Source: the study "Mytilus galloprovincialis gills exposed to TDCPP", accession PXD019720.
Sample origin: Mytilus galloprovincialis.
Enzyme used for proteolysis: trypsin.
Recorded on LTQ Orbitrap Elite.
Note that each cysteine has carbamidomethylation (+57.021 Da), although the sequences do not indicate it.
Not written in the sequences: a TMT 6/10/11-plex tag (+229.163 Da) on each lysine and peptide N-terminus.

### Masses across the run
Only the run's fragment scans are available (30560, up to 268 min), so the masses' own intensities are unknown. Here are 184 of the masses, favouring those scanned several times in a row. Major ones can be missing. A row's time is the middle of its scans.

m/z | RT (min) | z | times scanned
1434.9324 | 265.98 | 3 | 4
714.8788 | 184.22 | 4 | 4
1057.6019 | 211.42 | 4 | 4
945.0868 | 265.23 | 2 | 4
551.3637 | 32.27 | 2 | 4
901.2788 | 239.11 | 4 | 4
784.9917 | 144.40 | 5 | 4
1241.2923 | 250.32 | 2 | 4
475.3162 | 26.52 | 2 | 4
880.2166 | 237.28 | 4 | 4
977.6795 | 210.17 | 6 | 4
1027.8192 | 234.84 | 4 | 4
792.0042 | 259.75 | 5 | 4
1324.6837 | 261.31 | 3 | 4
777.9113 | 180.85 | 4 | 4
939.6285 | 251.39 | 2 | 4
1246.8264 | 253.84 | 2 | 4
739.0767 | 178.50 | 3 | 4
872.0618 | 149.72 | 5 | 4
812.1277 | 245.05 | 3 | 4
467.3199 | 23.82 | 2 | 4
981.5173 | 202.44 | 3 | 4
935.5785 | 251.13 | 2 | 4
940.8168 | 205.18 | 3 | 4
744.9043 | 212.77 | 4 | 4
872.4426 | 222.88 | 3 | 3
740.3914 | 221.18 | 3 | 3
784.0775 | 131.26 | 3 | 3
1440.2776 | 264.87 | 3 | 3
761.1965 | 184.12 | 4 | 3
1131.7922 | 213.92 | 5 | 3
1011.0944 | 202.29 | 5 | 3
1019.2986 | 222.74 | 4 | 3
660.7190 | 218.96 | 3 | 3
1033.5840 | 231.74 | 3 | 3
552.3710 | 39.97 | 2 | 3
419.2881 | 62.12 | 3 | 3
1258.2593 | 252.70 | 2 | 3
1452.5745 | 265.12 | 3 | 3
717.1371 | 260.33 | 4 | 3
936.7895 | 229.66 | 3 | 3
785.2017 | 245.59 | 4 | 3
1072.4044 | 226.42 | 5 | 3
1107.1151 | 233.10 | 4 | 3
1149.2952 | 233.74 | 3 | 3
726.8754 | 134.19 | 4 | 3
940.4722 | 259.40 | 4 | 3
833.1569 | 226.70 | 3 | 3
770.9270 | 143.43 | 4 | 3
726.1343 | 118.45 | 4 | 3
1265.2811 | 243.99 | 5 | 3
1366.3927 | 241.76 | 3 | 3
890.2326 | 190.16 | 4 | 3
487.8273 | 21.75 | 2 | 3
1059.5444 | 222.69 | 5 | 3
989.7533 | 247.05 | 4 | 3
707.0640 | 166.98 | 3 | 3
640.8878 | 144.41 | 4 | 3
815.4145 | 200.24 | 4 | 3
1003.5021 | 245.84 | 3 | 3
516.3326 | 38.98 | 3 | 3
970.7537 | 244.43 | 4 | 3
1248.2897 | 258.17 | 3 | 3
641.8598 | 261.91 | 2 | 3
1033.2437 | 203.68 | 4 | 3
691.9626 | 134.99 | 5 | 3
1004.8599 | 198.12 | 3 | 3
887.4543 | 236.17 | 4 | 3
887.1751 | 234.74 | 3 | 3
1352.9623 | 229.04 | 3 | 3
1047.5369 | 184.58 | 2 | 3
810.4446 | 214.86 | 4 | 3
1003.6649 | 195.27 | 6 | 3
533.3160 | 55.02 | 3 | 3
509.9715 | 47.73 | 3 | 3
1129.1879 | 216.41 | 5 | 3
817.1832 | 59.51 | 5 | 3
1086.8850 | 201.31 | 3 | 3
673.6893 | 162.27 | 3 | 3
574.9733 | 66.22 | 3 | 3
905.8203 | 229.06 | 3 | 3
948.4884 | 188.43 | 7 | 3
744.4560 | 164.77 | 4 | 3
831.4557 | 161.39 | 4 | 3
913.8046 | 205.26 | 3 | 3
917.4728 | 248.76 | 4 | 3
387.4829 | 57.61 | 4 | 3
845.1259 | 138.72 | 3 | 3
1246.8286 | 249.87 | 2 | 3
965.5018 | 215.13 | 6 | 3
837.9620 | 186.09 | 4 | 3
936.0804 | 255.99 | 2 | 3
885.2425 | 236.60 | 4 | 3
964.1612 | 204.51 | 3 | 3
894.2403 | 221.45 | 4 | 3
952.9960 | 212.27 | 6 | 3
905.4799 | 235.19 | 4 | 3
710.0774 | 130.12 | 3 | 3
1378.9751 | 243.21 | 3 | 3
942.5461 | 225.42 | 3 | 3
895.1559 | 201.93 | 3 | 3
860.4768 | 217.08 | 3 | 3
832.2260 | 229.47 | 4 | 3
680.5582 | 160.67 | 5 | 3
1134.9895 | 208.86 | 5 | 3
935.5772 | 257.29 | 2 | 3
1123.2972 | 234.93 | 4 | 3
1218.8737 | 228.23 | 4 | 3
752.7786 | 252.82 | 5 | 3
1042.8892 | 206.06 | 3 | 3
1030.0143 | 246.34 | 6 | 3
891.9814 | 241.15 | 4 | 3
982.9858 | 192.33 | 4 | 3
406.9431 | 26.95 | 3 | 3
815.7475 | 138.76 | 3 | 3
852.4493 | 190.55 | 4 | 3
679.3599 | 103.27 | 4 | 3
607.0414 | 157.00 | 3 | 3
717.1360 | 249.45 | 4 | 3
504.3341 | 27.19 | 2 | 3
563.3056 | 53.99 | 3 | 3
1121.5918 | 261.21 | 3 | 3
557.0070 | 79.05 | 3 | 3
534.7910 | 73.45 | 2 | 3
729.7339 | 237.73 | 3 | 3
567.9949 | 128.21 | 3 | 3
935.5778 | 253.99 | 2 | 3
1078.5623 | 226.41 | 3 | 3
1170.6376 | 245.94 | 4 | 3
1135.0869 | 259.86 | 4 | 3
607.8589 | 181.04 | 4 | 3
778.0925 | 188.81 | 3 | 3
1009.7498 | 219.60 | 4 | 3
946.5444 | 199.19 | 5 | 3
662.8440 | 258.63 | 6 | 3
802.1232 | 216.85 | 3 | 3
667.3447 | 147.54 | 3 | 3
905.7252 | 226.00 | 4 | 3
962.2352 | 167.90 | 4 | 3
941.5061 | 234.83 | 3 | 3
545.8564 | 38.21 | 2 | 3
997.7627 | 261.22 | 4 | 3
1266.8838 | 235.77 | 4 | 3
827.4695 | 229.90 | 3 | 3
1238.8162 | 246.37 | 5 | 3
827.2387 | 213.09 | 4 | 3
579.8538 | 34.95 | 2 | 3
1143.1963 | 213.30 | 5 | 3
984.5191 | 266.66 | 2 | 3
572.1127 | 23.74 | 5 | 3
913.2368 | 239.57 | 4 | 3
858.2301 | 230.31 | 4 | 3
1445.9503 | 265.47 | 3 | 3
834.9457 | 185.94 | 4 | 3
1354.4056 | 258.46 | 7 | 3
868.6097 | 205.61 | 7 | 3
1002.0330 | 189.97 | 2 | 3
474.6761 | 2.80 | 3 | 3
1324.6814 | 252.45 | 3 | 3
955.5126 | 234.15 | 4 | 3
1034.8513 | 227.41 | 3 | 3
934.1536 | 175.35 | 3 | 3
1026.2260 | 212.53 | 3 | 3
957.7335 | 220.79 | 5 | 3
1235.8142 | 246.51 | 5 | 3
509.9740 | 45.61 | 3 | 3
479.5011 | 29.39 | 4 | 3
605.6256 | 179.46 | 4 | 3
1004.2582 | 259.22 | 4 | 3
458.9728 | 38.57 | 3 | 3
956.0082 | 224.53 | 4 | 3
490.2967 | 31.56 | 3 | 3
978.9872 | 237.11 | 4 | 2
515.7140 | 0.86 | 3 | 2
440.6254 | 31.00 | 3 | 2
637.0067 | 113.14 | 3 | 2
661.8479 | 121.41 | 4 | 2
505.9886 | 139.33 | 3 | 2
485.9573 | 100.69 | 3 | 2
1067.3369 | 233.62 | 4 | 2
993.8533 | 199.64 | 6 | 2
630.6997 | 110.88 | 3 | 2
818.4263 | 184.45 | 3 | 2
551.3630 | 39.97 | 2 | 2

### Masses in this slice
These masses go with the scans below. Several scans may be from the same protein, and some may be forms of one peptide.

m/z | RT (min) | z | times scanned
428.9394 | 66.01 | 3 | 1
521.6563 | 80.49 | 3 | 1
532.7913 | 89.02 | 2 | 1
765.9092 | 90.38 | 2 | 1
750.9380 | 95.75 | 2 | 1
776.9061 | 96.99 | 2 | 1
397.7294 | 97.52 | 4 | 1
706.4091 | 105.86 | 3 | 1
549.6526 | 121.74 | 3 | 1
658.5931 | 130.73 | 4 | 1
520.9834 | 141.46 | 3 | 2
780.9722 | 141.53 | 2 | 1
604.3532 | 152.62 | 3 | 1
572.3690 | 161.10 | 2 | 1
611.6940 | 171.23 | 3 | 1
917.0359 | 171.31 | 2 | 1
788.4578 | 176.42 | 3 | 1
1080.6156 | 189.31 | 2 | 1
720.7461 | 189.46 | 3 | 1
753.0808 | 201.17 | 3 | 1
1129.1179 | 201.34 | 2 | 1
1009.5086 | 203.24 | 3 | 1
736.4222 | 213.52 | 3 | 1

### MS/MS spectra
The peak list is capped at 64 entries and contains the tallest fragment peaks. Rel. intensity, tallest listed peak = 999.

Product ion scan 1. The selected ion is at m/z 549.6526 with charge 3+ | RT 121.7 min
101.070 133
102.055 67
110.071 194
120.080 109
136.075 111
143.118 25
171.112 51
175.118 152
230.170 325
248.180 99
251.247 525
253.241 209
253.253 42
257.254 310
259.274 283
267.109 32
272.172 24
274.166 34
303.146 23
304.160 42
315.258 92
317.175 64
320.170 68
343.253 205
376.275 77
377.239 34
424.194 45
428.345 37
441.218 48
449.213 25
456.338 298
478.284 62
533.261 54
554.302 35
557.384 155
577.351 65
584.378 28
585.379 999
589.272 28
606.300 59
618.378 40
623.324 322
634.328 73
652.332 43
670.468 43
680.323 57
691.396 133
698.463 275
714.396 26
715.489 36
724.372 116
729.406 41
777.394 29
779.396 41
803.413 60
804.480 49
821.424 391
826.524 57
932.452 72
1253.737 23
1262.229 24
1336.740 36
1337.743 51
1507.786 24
Proposed sequence: ILELQPTS[-18.0106]LHER, strong
Ion assignments: b3 = 585.379 | y7 = 821.424 | cleaved tag = 230.170 | y5 = 623.324 | b2 = 456.338 | b4 = 698.463 | b1 = 343.253 | immonium H = 110.071 | a3 = 557.384 | y1 = 175.118 | immonium Q = 101.070 | y6 = 724.372 | a1 = 315.258 | y8-NH3 = 932.452 | S[-18.0106]LH internal = 320.170 | immonium E = 102.055 | y7-H2O = 803.413 | y5-NH3 = 606.300 | b5 = 826.524 | y3 = 441.218 | y3-NH3 = 424.194 | a4 = 670.468 | y2 = 304.160 | a2 = 428.345 | y4 = 554.302 | HE internal = 267.109 | S[-18.0106]LHE internal = 449.213

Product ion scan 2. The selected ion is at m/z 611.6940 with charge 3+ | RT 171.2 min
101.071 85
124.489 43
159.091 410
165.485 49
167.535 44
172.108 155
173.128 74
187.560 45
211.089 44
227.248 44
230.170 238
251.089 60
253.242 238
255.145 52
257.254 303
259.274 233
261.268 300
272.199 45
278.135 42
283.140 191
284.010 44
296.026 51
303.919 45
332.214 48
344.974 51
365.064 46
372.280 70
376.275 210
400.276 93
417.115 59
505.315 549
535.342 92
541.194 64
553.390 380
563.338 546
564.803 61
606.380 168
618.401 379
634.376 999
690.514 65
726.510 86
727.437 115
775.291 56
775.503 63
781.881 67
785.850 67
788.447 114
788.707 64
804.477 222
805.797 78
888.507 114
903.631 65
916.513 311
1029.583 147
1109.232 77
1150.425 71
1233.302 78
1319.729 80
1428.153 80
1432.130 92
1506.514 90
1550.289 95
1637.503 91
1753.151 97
Proposed sequence: GLYAPGQLWLEK, very strong
Ion assignments: b4 = 634.376 | y2 = 505.315 | b3 = 563.338 | immonium W = 159.091 | y3 = 618.401 | b7 = 916.513 | cleaved tag = 230.170 | y4 = 804.477 | y1 = 376.275 | PGQ internal = 283.140 | a4 = 606.380 | b8 = 1029.583 | b6 = 788.447 | a7 = 888.507 | b2 = 400.276 | a3 = 535.342 | immonium Q = 101.071 | a2 = 372.280

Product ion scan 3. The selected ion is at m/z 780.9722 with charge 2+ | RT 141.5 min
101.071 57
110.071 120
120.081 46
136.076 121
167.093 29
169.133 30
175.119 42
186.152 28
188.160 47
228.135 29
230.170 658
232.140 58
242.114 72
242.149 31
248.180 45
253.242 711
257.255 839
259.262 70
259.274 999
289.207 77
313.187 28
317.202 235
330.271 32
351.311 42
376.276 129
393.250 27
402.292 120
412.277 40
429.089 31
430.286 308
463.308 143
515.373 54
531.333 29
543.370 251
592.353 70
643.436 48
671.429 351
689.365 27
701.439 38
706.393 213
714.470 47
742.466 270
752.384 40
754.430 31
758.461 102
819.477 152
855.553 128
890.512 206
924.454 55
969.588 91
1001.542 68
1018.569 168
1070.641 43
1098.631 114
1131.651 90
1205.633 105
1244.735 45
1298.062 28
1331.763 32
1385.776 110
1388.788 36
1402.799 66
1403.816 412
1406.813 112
Proposed sequence: SLLQALNESK, very strong
Ion assignments: cleaved tag = 230.170 | b4 = 671.429 | b2 = 430.286 | b5 = 742.466 | b3 = 543.370 | b1 = 317.202 | y4 = 706.393 | y6 = 890.512 | y7 = 1018.569 | y5 = 819.477 | y2 = 463.308 | y1 = 376.276 | b6 = 855.553 | a2 = 402.292 | b8 = 1098.631 | b7 = 969.588 | y8 = 1131.651 | a1 = 289.207 | y3 = 592.353 | y7-NH3 = 1001.542 | immonium Q = 101.071 | a3 = 515.373 | a4 = 643.436 | a5 = 714.470 | y9 = 1244.735 | a8 = 1070.641 | b2-H2O = 412.277 | LQA internal = 313.187 | y4-NH3 = 689.365

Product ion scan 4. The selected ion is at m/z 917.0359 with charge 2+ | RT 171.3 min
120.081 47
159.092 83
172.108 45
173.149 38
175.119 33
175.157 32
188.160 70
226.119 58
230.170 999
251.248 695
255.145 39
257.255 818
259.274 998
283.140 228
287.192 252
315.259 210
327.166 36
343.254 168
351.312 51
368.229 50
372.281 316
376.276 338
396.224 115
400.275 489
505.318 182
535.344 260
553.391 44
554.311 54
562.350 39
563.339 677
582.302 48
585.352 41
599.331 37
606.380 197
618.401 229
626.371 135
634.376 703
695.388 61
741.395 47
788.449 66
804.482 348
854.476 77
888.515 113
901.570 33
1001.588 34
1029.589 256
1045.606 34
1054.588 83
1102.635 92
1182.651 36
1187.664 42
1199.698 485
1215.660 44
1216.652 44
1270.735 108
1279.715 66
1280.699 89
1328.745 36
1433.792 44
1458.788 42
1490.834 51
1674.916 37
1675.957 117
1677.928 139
Same neutral mass as scan 2, in a different charge state and at about the same time. Recurring here: that scan's b3, b4, b6, b8, y1, y2, y3 and y4.
Proposed sequence: GLYAPGQLWLEK, very strong
Ion assignments: cleaved tag = 230.170 | b4 = 634.376 | b3 = 563.339 | b2 = 400.275 | y8 = 1199.698 | y4 = 804.482 | y1 = 376.276 | a2 = 372.281 | a3 = 535.344 | b8 = 1029.589 | b1 = 287.192 | y3 = 618.401 | PGQ internal = 283.140 | a4 = 606.380 | y2 = 505.318 | PGQL internal = 396.224 | y9 = 1270.735 | y7 = 1102.635 | immonium W = 159.092 | b6 = 788.449 | PGQLWL internal = 695.388 | APG internal = 226.119 | PGQLW internal = 582.302 | y10 = 1433.792 | b10 = 1328.745

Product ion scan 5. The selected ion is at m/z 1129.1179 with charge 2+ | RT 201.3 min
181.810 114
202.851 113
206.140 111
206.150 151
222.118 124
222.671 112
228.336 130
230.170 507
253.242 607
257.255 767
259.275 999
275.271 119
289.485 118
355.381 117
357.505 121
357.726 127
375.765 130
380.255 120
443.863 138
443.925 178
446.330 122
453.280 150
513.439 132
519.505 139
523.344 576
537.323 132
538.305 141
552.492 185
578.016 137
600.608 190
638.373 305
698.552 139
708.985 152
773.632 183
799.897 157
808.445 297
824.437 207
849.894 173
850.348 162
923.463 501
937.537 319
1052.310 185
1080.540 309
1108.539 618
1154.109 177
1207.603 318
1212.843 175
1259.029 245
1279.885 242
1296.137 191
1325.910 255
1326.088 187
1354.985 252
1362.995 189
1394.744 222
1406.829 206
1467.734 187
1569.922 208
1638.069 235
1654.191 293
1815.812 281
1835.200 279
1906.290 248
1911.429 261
Proposed sequence: FSTSGVDGQVIIWDFK, very strong
Ion assignments: b9 = 1108.539 | y2 = 523.344 | cleaved tag = 230.170 | b7 = 923.463 | y5 = 937.537 | b10 = 1207.603 | y3 = 638.373 | b6 = 808.445 | y4 = 824.437 | a3 = 537.323

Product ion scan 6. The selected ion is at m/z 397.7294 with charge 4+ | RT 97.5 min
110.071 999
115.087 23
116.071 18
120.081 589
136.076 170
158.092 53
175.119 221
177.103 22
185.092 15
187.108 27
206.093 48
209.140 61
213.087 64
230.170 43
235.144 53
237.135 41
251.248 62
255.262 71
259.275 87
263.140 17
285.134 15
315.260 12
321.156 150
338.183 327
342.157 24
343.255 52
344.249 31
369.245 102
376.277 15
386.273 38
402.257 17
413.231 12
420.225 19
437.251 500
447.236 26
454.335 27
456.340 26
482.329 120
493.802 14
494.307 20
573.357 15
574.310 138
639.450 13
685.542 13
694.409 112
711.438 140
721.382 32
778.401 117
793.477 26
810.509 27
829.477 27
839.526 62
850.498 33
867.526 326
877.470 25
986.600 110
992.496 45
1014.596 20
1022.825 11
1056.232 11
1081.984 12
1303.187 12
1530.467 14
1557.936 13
Proposed sequence: RIPDVGFHVYR, very strong
Ion assignments: immonium H = 110.071 | immonium F = 120.081 | y3 = 437.251 | y2 = 338.183 | b6 = 867.526 | y1 = 175.119 | immonium Y = 136.076 | y2-NH3 = 321.156 | b4 = 711.438 | y4 = 574.310 | b2-NH3 = 482.329 | y6 = 778.401 | b4-NH3 = 694.409 | a7 = 986.600 | PD internal = 213.087 | a6 = 839.526 | HV-CO internal = 209.140 | VY-CO internal = 235.144 | y1-NH3 = 158.092 | y8 = 992.496 | cleaved tag = 230.170 | HV internal = 237.135 | b1 = 386.273 | b6-NH3 = 850.498 | y5 = 721.382 | b5 = 810.509 | b5-NH3 = 793.477 | y7 = 877.470 | GFH internal = 342.157 | b7 = 1014.596 | y3-NH3 = 420.225 | VY internal = 263.140 | PD-CO internal = 185.092 | FH internal = 285.134

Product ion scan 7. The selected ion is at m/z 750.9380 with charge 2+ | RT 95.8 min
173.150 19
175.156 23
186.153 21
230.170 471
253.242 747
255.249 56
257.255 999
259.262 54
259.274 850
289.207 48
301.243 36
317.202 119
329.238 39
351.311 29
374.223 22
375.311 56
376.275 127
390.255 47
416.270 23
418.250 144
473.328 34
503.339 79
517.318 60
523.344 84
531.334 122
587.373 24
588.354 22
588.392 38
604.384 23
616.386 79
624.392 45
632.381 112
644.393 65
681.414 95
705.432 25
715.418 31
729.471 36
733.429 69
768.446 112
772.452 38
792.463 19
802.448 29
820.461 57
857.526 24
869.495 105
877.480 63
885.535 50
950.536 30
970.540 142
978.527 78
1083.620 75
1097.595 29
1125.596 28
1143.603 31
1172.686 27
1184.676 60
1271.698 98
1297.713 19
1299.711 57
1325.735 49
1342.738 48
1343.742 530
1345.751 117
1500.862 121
Proposed sequence: STLTTSGTFK, very strong
Ion assignments: cleaved tag = 230.170 | b2 = 418.250 | y7 = 970.540 | y1 = 376.275 | b3 = 531.334 | p = 1500.862 | b1 = 317.202 | y5 = 768.446 | b4 = 632.381 | y6 = 869.495 | y4 = 681.414 | y2 = 523.344 | a3 = 503.339 | b8 = 978.527 | y8 = 1083.620 | b5 = 733.429 | b7 = 877.480 | y9 = 1184.676 | b6 = 820.461 | a1 = 289.207 | a2 = 390.255 | y3 = 624.392 | b5-H2O = 715.418 | a8 = 950.536 | b6-H2O = 802.448 | b9 = 1125.596 | a5 = 705.432 | a4 = 604.384 | a6 = 792.463

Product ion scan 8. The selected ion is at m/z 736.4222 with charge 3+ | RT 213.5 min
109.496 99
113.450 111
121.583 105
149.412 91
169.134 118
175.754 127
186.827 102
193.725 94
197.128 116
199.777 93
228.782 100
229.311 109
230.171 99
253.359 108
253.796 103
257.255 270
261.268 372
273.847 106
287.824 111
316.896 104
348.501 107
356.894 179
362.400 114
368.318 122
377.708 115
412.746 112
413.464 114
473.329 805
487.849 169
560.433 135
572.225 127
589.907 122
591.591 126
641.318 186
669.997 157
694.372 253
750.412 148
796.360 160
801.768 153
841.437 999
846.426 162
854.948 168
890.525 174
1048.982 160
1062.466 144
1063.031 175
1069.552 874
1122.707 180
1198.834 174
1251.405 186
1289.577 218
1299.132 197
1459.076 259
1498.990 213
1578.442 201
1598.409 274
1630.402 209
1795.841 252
Proposed sequence: FGPYFVEPVIAGLDPK, strong
Ion assignments: b5 = 841.437 | b7 = 1069.552 | y2 = 473.329 | b4 = 694.372 | cleaved tag = 230.171

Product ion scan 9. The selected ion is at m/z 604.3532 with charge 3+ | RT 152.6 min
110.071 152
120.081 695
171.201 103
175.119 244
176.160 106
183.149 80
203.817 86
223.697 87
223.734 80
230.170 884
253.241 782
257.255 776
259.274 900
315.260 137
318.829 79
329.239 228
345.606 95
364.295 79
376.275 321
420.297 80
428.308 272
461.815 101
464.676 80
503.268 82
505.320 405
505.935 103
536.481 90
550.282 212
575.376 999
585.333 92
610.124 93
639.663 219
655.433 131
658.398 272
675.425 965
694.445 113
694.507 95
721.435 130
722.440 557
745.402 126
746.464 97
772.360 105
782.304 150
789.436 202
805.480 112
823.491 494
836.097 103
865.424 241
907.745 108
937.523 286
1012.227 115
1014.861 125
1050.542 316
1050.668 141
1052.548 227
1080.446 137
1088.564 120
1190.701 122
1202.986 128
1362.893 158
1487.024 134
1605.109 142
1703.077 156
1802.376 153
Proposed sequence: VVFFTNQAGIEK, very strong
Ion assignments: b3 = 575.376 | y4 = 675.425 | cleaved tag = 230.170 | immonium F = 120.081 | b4 = 722.440 | b5 = 823.491 | y2 = 505.320 | y1 = 376.275 | b6 = 937.523 | b2 = 428.308 | y4-NH3 = 658.398 | b1 = 329.239 | a4 = 694.445 | b5-H2O = 805.480 | y5 = 746.464

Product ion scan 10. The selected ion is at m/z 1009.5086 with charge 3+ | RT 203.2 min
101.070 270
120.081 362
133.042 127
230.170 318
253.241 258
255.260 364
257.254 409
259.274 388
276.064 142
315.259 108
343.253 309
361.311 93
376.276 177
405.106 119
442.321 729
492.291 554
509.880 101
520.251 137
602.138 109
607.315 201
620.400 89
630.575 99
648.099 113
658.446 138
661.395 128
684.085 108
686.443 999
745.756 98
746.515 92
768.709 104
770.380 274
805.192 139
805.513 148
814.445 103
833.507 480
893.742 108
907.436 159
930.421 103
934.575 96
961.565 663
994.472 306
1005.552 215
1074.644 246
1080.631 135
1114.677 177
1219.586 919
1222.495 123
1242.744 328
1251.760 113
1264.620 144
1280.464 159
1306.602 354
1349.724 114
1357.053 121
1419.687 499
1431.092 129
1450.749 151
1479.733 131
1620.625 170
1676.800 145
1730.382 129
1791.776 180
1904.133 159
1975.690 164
Proposed sequence: IVPFFQLCDEQLSPQSHYDFGLR as its M+1 isotope, very strong
Ion assignments: b4 = 686.443 | y10 = 1219.586 | b2 = 442.321 | b6 = 961.565 | y4 = 492.291 | y12 = 1419.687 | b5 = 833.507 | immonium F = 120.081 | y11 = 1306.602 | cleaved tag = 230.170 | b1 = 343.253 | y8 = 994.472 | y6 = 770.380 | immonium Q = 101.070 | b7 = 1074.644 | y5 = 607.315 | y7 = 907.436 | a5 = 805.513 | y14 = 1676.800 | CD internal = 276.064 | a4 = 658.446 | PFFQ internal = 520.251 | immonium C(cam) = 133.042 | CDE internal = 405.106 | b9 = 1349.724 | a1 = 315.259

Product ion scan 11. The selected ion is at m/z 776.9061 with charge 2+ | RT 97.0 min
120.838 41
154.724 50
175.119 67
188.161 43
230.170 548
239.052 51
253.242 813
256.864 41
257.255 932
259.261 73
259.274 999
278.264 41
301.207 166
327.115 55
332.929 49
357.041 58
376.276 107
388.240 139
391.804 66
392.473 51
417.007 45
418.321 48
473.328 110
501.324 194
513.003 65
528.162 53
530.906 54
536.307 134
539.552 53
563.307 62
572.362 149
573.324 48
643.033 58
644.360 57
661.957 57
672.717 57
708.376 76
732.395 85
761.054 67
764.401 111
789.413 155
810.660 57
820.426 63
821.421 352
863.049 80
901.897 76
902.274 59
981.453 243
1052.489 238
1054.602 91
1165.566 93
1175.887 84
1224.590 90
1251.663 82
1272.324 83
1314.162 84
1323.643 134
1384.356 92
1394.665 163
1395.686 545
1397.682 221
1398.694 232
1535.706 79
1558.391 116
Proposed sequence: ASLACGPMCK, very strong
Ion assignments: cleaved tag = 230.170 | y5 = 821.421 | y6 = 981.453 | y7 = 1052.489 | b3 = 501.324 | b1 = 301.207 | b6 = 789.413 | b4 = 572.362 | b2 = 388.240 | y2 = 536.307 | y4 = 764.401 | a3 = 473.328 | y1 = 376.276 | y8 = 1165.566 | b5 = 732.395

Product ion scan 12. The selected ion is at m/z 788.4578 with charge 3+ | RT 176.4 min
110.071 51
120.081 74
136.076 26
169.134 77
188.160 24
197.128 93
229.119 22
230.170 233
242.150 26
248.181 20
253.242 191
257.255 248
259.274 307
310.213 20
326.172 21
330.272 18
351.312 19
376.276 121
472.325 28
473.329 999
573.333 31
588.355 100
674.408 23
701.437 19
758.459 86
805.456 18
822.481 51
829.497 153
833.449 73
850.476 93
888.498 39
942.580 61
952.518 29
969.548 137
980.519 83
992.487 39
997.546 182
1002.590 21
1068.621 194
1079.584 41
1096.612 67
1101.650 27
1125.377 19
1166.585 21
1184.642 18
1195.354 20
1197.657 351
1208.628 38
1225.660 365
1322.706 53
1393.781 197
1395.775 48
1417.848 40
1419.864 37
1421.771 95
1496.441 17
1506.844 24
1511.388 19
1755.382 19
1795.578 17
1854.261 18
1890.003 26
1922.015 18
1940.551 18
Compared with scan 8, this peptide measures about 156.11 Da heavier. The peaks in common include scan 8's y2. Shifted by that mass: that scan's b4 to 850.476 (b5 here), b5 to 997.546 (b6 here), b7 to 1225.660 (b8 here).
Proposed sequence: RFGPYFVEPVIAGLDPK, very strong
Ion assignments: y2 = 473.329 | b8 = 1225.660 | a8 = 1197.657 | cleaved tag = 230.170 | a10 = 1393.781 | a7 = 1068.621 | b6 = 997.546 | y6 = 829.497 | a6 = 969.548 | y1 = 376.276 | y3 = 588.355 | b10 = 1421.771 | PV internal = 197.128 | b5 = 850.476 | y5 = 758.459 | b6-NH3 = 980.519 | PV-CO internal = 169.134 | immonium F = 120.081 | b5-NH3 = 833.449 | b7 = 1096.612 | y7 = 942.580 | b9 = 1322.706 | a5 = 822.481 | b7-NH3 = 1079.584 | b14(2+) = 888.498 | b8-NH3 = 1208.628 | b3-NH3 = 573.333 | immonium Y = 136.076 | IAG internal = 242.150 | VE internal = 229.119 | VEP internal = 326.172 | PVI internal = 310.213 | y4 = 701.437

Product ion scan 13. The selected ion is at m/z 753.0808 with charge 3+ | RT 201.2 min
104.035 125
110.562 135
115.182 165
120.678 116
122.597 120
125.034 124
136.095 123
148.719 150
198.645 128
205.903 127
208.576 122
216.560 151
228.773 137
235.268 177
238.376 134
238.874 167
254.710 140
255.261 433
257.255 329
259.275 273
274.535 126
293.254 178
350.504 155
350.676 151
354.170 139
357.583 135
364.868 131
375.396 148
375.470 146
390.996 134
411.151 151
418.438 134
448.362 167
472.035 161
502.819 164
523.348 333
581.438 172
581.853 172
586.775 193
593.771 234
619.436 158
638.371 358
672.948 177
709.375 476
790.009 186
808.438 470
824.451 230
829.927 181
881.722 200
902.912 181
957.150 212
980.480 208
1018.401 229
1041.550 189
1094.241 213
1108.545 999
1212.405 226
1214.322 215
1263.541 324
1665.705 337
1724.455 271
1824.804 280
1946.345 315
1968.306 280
The same neutral mass as scan 5, in a different charge state and at about the same time. Shared peaks include that scan's b6, b9, y2, y3 and y4.
Proposed sequence: FSTSGVDGQVIIWDFK, strong
Ion assignments: b9 = 1108.545 | b5 = 709.375 | b6 = 808.438 | y3 = 638.371 | y2 = 523.348 | y4 = 824.451 | b8 = 980.480

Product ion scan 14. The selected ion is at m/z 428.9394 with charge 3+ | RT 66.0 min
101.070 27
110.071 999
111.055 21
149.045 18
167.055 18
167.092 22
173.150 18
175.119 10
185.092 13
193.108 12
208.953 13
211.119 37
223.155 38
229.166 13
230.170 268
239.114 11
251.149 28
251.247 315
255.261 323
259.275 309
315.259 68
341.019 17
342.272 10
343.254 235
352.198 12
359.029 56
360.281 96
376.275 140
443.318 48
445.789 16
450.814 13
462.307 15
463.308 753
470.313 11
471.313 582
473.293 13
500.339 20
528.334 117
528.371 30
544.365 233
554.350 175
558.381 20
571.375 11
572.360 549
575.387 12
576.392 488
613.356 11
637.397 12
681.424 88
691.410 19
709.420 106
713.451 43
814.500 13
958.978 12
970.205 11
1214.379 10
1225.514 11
Proposed sequence: LQTHLSK, very strong
Ion assignments: immonium H = 110.071 | y2 = 463.308 | b2 = 471.313 | b3 = 572.360 | y3 = 576.392 | cleaved tag = 230.170 | b1 = 343.254 | a3 = 544.365 | b3-H2O = 554.350 | y1 = 376.275 | b4 = 709.420 | a4 = 681.424 | a1 = 315.259 | a2 = 443.318 | y4 = 713.451 | y2-H2O(2+) = 223.155 | TH-CO internal = 211.119 | HL internal = 251.149 | immonium Q = 101.070 | y3-H2O = 558.381 | b4-H2O = 691.410 | y5 = 814.500 | THL internal = 352.198 | TH internal = 239.114

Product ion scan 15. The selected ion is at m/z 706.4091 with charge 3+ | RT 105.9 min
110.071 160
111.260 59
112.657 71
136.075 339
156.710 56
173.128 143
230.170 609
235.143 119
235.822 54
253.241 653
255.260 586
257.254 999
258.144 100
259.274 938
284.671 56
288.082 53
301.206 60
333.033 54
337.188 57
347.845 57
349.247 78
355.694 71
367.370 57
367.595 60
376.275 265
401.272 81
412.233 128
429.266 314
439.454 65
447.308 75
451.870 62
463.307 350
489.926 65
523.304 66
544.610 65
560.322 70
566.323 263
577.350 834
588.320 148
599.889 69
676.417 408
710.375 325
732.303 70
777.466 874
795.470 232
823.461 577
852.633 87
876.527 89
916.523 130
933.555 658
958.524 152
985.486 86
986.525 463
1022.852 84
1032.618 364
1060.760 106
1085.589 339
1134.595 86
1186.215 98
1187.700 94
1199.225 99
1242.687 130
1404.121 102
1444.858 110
Proposed sequence: AQHSGLYVVGVTVNSK, very strong
Ion assignments: y5 = 777.466 | y3 = 577.350 | y7 = 933.555 | cleaved tag = 230.170 | b6 = 823.461 | b7 = 986.525 | y4 = 676.417 | y8 = 1032.618 | y2 = 463.307 | b8 = 1085.589 | immonium Y = 136.075 | b5 = 710.375 | b2 = 429.266 | y1 = 376.275 | b3 = 566.323 | a6 = 795.470 | immonium H = 110.071 | a7 = 958.524 | y7-NH3 = 916.523 | b6(2+) = 412.233 | SGL internal = 258.144 | y6 = 876.527 | a2 = 401.272 | b5(2+) = 355.694 | y3-NH3 = 560.322 | b1 = 301.206

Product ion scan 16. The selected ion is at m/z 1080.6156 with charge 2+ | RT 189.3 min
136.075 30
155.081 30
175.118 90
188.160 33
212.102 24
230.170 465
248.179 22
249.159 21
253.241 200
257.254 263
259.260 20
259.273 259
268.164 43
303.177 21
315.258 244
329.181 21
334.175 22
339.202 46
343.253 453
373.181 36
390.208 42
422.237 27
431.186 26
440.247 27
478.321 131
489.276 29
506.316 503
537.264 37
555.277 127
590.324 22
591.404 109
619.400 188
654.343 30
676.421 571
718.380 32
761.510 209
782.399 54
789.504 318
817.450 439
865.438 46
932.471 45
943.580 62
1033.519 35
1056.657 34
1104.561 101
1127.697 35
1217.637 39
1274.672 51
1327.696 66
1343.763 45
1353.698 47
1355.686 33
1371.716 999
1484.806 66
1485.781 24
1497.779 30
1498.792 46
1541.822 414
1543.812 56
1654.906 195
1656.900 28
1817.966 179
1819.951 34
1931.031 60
Proposed sequence: LYIGLPGLATDVQTVSQR, very strong
Ion assignments: y13 = 1371.716 | b4 = 676.421 | b2 = 506.316 | cleaved tag = 230.170 | b1 = 343.253 | y7 = 817.450 | y15 = 1541.822 | b5 = 789.504 | a1 = 315.258 | a5 = 761.510 | y16 = 1654.906 | b3 = 619.400 | y17 = 1817.966 | a2 = 478.321 | PGLATD internal = 555.277 | a3 = 591.404 | y10 = 1104.561 | y1 = 175.118 | y14 = 1484.806 | b7 = 943.580 | y12 = 1274.672 | y13-H2O = 1353.698 | PGLA internal = 339.202 | y8 = 932.471 | b11 = 1343.763 | GLP internal = 268.164 | y3 = 390.208 | y11 = 1217.637 | y3-NH3 = 373.181 | y9 = 1033.519 | b9 = 1127.697 | b8 = 1056.657 | y6 = 718.380 | PG internal = 155.081 | immonium Y = 136.075 | y4 = 489.276 | PGLAT internal = 440.247 | y5 = 590.324 | YIG internal = 334.175 | y2 = 303.177 | VQT internal = 329.181

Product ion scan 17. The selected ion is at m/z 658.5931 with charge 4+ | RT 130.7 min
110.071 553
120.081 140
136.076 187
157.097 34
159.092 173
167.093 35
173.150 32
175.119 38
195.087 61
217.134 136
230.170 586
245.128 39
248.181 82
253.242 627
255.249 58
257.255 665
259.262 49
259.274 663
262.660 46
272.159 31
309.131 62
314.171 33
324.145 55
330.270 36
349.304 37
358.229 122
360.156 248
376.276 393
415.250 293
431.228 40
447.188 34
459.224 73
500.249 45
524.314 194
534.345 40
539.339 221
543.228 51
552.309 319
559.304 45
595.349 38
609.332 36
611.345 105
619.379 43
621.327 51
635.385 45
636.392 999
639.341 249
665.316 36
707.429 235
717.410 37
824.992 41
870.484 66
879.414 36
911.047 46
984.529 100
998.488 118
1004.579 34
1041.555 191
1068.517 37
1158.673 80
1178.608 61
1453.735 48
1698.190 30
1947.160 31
Proposed sequence: QGHSPFDVVAWHGNYAPYK, very strong
Ion assignments: y3 = 636.392 | cleaved tag = 230.170 | immonium H = 110.071 | y1 = 376.276 | b3 = 552.309 | b2 = 415.250 | b4 = 639.341 | PFD internal = 360.156 | y4 = 707.429 | y2 = 539.339 | a3 = 524.314 | y7 = 1041.555 | immonium Y = 136.076 | immonium W = 159.092 | immonium F = 120.081 | PF-CO internal = 217.134 | b1 = 358.229 | b7 = 998.488 | a4 = 611.345 | y6 = 984.529 | PFDV internal = 459.224 | y5 = 870.484 | HGN internal = 309.131 | GH internal = 195.087 | y8 = 1178.608 | WH internal = 324.145 | b4-H2O = 621.327 | b11 = 1453.735 | PF internal = 245.128 | GH-CO internal = 167.093 | SPFD internal = 447.188 | DVV internal = 314.171

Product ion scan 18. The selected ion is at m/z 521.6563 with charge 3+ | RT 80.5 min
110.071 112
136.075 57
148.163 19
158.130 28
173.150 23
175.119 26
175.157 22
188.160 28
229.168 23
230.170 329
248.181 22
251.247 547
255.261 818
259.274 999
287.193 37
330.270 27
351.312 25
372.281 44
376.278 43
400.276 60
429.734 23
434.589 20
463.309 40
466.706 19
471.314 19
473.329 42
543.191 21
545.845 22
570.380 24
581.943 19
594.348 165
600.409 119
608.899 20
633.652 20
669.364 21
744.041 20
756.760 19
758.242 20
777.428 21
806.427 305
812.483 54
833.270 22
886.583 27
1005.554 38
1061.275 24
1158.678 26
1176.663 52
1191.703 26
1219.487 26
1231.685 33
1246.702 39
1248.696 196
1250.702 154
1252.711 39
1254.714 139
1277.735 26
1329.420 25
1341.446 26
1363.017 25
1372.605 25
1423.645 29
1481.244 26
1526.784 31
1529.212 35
Proposed sequence: GIKPDMSK, strong
Ion assignments: cleaved tag = 230.170 | y5 = 806.427 | y3 = 594.348 | b2 = 400.276 | a2 = 372.281 | y1 = 376.278 | y2 = 463.309 | b1 = 287.193

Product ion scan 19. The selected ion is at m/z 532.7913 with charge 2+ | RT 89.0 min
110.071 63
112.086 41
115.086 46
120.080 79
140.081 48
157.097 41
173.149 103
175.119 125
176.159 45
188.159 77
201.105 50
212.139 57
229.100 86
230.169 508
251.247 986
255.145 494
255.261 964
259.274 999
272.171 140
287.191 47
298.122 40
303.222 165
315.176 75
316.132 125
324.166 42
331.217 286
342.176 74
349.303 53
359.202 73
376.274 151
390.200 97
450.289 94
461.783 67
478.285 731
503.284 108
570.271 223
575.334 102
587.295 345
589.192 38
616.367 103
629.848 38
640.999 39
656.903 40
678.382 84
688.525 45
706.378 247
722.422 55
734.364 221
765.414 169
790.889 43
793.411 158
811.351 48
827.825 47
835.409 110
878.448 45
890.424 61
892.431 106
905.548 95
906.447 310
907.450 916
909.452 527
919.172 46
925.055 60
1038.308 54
Proposed sequence: TFPMSPR, very strong
Ion assignments: b2 = 478.285 | cleaved tag = 230.169 | y2-NH3 = 255.145 | y5 = 587.295 | b1 = 331.217 | b4 = 706.378 | y5-NH3 = 570.271 | y6 = 734.364 | a5 = 765.414 | a1 = 303.222 | b5 = 793.411 | y2 = 272.171 | y1 = 175.119 | PMS internal = 316.132 | b3 = 575.334 | a2 = 450.289 | a4 = 678.382 | immonium F = 120.080 | y3-NH3 = 342.176 | y3 = 359.202 | immonium R-NH3 = 112.086 | PMS-H2O internal = 298.122

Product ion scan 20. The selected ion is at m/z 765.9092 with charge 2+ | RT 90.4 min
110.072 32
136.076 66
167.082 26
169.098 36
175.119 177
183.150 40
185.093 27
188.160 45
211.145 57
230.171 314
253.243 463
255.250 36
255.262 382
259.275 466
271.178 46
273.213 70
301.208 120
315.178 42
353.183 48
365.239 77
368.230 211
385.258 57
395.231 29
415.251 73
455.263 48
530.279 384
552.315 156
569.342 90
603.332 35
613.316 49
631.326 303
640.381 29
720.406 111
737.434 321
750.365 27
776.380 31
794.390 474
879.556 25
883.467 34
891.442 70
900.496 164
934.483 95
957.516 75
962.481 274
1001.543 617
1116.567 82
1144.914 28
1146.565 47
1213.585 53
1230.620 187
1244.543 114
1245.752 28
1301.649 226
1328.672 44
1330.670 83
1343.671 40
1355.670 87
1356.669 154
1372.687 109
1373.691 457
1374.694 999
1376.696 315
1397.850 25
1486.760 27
Proposed sequence: ANDTYPAPSPLR, very strong
Ion assignments: y9 = 1001.543 | b5 = 794.390 | b3 = 530.279 | y7 = 737.434 | cleaved tag = 230.171 | b4 = 631.326 | b7 = 962.481 | y3-NH3 = 368.230 | y11 = 1230.620 | y1 = 175.119 | y8 = 900.496 | y5-NH3 = 552.315 | b1 = 301.208 | y7-NH3 = 720.406 | a7 = 934.483 | y5 = 569.342 | y10 = 1116.567 | b2 = 415.251 | b6 = 891.442 | a1 = 273.213 | immonium Y = 136.076 | y3 = 385.258 | PL internal = 211.145 | y11-NH3 = 1213.585 | b4-H2O = 613.316 | PAPS internal = 353.183 | y4-NH3 = 455.263 | b9 = 1146.565 | y2-NH3 = 271.178 | PL-CO internal = 183.150 | PA internal = 169.098 | a4 = 603.332 | y8-NH3 = 883.467 | b5-H2O = 776.380 | y6 = 640.381 | PSPL internal = 395.231 | PS internal = 185.093 | PS-H2O internal = 167.082

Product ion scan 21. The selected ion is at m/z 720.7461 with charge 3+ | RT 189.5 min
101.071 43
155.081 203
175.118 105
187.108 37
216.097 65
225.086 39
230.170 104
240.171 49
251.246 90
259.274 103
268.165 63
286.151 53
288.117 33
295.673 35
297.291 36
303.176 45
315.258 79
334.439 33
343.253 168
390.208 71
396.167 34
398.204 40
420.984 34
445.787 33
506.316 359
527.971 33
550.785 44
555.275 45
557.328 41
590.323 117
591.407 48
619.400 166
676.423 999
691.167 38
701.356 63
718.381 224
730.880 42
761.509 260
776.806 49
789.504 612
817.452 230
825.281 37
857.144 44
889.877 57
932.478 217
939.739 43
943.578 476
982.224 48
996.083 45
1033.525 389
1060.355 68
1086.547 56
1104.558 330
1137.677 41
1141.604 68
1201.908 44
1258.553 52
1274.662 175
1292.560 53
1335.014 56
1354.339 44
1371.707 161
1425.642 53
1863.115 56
Same neutral mass as scan 16, at another charge and at about the same time. Recurring here: scan 16's y5, y6, y7, y8, y9, y10, y12 and y13.
Proposed sequence: LYIGLPGLATDVQTVSQR, very strong
Ion assignments: b4 = 676.423 | b5 = 789.504 | b7 = 943.578 | y9 = 1033.525 | b2 = 506.316 | y10 = 1104.558 | a5 = 761.509 | y7 = 817.452 | y6 = 718.381 | y8 = 932.478 | PG internal = 155.081 | y12 = 1274.662 | b1 = 343.253 | b3 = 619.400 | y13 = 1371.707 | y5 = 590.323 | y1 = 175.118 | cleaved tag = 230.170 | a1 = 315.258 | y3 = 390.208 | SQ internal = 216.097 | GLP internal = 268.165 | y6-NH3 = 701.356 | y10-H2O = 1086.547 | y2-NH3 = 286.151 | a3 = 591.407 | PGLATD internal = 555.275 | y2 = 303.176 | immonium Q = 101.071 | VS internal = 187.108 | ATD internal = 288.117

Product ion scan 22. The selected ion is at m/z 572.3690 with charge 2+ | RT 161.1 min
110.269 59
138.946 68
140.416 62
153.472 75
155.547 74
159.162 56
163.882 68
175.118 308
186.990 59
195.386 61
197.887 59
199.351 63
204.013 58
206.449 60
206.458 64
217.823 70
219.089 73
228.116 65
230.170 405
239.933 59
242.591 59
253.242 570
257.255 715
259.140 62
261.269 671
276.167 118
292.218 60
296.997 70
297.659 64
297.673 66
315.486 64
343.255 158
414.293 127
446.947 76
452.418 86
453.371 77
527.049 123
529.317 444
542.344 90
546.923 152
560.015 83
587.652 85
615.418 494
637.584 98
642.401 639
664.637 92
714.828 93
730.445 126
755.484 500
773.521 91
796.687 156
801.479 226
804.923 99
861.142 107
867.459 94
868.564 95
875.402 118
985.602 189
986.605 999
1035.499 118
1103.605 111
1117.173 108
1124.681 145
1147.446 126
Proposed sequence: LADLLLTR, very strong
Ion assignments: b4 = 642.401 | b5 = 755.484 | y5 = 615.418 | b3 = 529.317 | cleaved tag = 230.170 | y1 = 175.118 | y7 = 801.479 | b1 = 343.255 | b2 = 414.293 | y6 = 730.445 | y2 = 276.167 | b6 = 868.564 | y2-NH3 = 259.140

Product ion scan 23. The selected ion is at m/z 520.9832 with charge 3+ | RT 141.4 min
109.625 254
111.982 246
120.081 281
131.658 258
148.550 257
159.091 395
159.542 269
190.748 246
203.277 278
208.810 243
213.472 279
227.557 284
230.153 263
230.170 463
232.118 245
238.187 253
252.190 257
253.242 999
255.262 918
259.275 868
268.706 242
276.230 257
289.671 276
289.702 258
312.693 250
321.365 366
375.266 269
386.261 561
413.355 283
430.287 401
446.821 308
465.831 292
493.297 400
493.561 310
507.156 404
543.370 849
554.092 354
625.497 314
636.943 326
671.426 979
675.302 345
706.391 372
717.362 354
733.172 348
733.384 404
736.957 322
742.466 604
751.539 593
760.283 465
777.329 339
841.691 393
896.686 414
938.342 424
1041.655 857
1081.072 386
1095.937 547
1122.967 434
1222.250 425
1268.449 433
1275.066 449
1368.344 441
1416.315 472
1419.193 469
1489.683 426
The same neutral mass as scan 3, in a different charge state and at about the same time. Shared peaks include scan 3's b2, b3, b4, b5 and y4.
Proposed sequence: SLLQALNESK, strong
Ion assignments: b4 = 671.426 | b3 = 543.370 | b5 = 742.466 | cleaved tag = 230.170 | b2 = 430.287 | y4 = 706.391

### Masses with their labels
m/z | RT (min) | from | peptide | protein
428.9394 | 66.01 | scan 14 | LQTHLSK | Tektin (A0A8B6GHQ1)
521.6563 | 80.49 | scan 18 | GIKPDMSK | Bifunctional polynucleotide phosphatase/kinase (A0A8B6GZQ1)
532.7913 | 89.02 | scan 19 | TFPMSPR | Tektin (A0A8B6GHQ1)
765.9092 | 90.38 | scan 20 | ANDTYPAPSPLR | Tektin (A0A8B6GHQ1)
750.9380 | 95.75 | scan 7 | STLTTSGTFK | MgC1q3
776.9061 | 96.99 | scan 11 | ASLACGPMCK | Dynein heavy chain 1, cytosolic (A0A8B6BRE7)
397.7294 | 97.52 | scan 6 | RIPDVGFHVYR | Bifunctional polynucleotide phosphatase/kinase (A0A8B6GZQ1)
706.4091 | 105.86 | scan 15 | AQHSGLYVVGVTVNSK | MgC1q3
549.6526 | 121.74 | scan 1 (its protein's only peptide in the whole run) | ILELQPTS[-18.0106]LHER | D-fructose-1,6-bisphosphate 1-phosphohydrolase (A0A8B6DL23) (rests on one peptide)
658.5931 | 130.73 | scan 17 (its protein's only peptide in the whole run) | QGHSPFDVVAWHGNYAPYK | Homogentisate 1,2-dioxygenase (A0A8B6FBU3) (rests on one peptide)
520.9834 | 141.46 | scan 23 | SLLQALNESK | Dynein heavy chain 1, cytosolic (A0A8B6BRE7)
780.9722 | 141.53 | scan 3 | SLLQALNESK | Dynein heavy chain 1, cytosolic (A0A8B6BRE7)
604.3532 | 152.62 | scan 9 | VVFFTNQAGIEK | Bifunctional polynucleotide phosphatase/kinase (A0A8B6GZQ1)
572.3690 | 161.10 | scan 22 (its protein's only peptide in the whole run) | LADLLLTR | Delta-1-pyrroline-5-carboxylate synthase (A0A8B6DT57) (rests on one peptide)
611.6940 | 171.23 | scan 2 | GLYAPGQLWLEK | Signal peptidase complex catalytic subunit SEC11 (A0A8B6BZM8)
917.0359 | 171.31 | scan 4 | GLYAPGQLWLEK | Signal peptidase complex catalytic subunit SEC11 (A0A8B6BZM8)
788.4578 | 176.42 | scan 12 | RFGPYFVEPVIAGLDPK | Proteasome subunit beta (A0A8B6BEW3)
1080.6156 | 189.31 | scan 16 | LYIGLPGLATDVQTVSQR | Proteasome subunit beta (A0A8B6BEW3)
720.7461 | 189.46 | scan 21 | LYIGLPGLATDVQTVSQR | Proteasome subunit beta (A0A8B6BEW3)
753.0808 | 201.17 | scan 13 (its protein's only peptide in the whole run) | FSTSGVDGQVIIWDFK | Actin related protein 2/3 complex, subunit 1A/1B (A0A8B6CYR1) (rests on one peptide)
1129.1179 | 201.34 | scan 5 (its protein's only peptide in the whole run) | FSTSGVDGQVIIWDFK | Actin related protein 2/3 complex, subunit 1A/1B (A0A8B6CYR1) (rests on one peptide)
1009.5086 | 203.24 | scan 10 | IVPFFQLCDEQLSPQSHYDFGLR as its M+1 isotope | Dynein heavy chain 1, cytosolic (A0A8B6BRE7)
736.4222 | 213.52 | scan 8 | FGPYFVEPVIAGLDPK | Proteasome subunit beta (A0A8B6BEW3)

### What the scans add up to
- Scans 3, 10, 11 and 23: 3 peptides of Dynein heavy chain 1, cytosolic (MGAL_10B028898, A0A8B6BRE7). These scans cover residues 164-186, 1477-1486 and 1840-1849 of its 2755 residues.
- Scans 6, 9 and 18: 3 peptides of Bifunctional polynucleotide phosphatase/kinase (MGAL_10B068040, A0A8B6GZQ1). These scans cover residues 104-115, 167-174 and 362-372 of its 412 residues.
- Scans 7 and 15: 2 peptides of Putative C1q domain containing protein MgC1q3 (MgC1q3, F0V440). These scans cover residues 181-206 of its 274 residues.
- Scans 8, 12, 16 and 21: 3 peptides of Proteasome subunit beta (MGAL_10B071160, A0A8B6BEW3). These scans cover residues 49-66 and 99-115 of its 205 residues.
- Scans 14, 19 and 20: 3 peptides of Tektin (MGAL_10B026084, A0A8B6GHQ1). These scans cover residues 73-84, 413-419 and 531-537 of its 541 residues.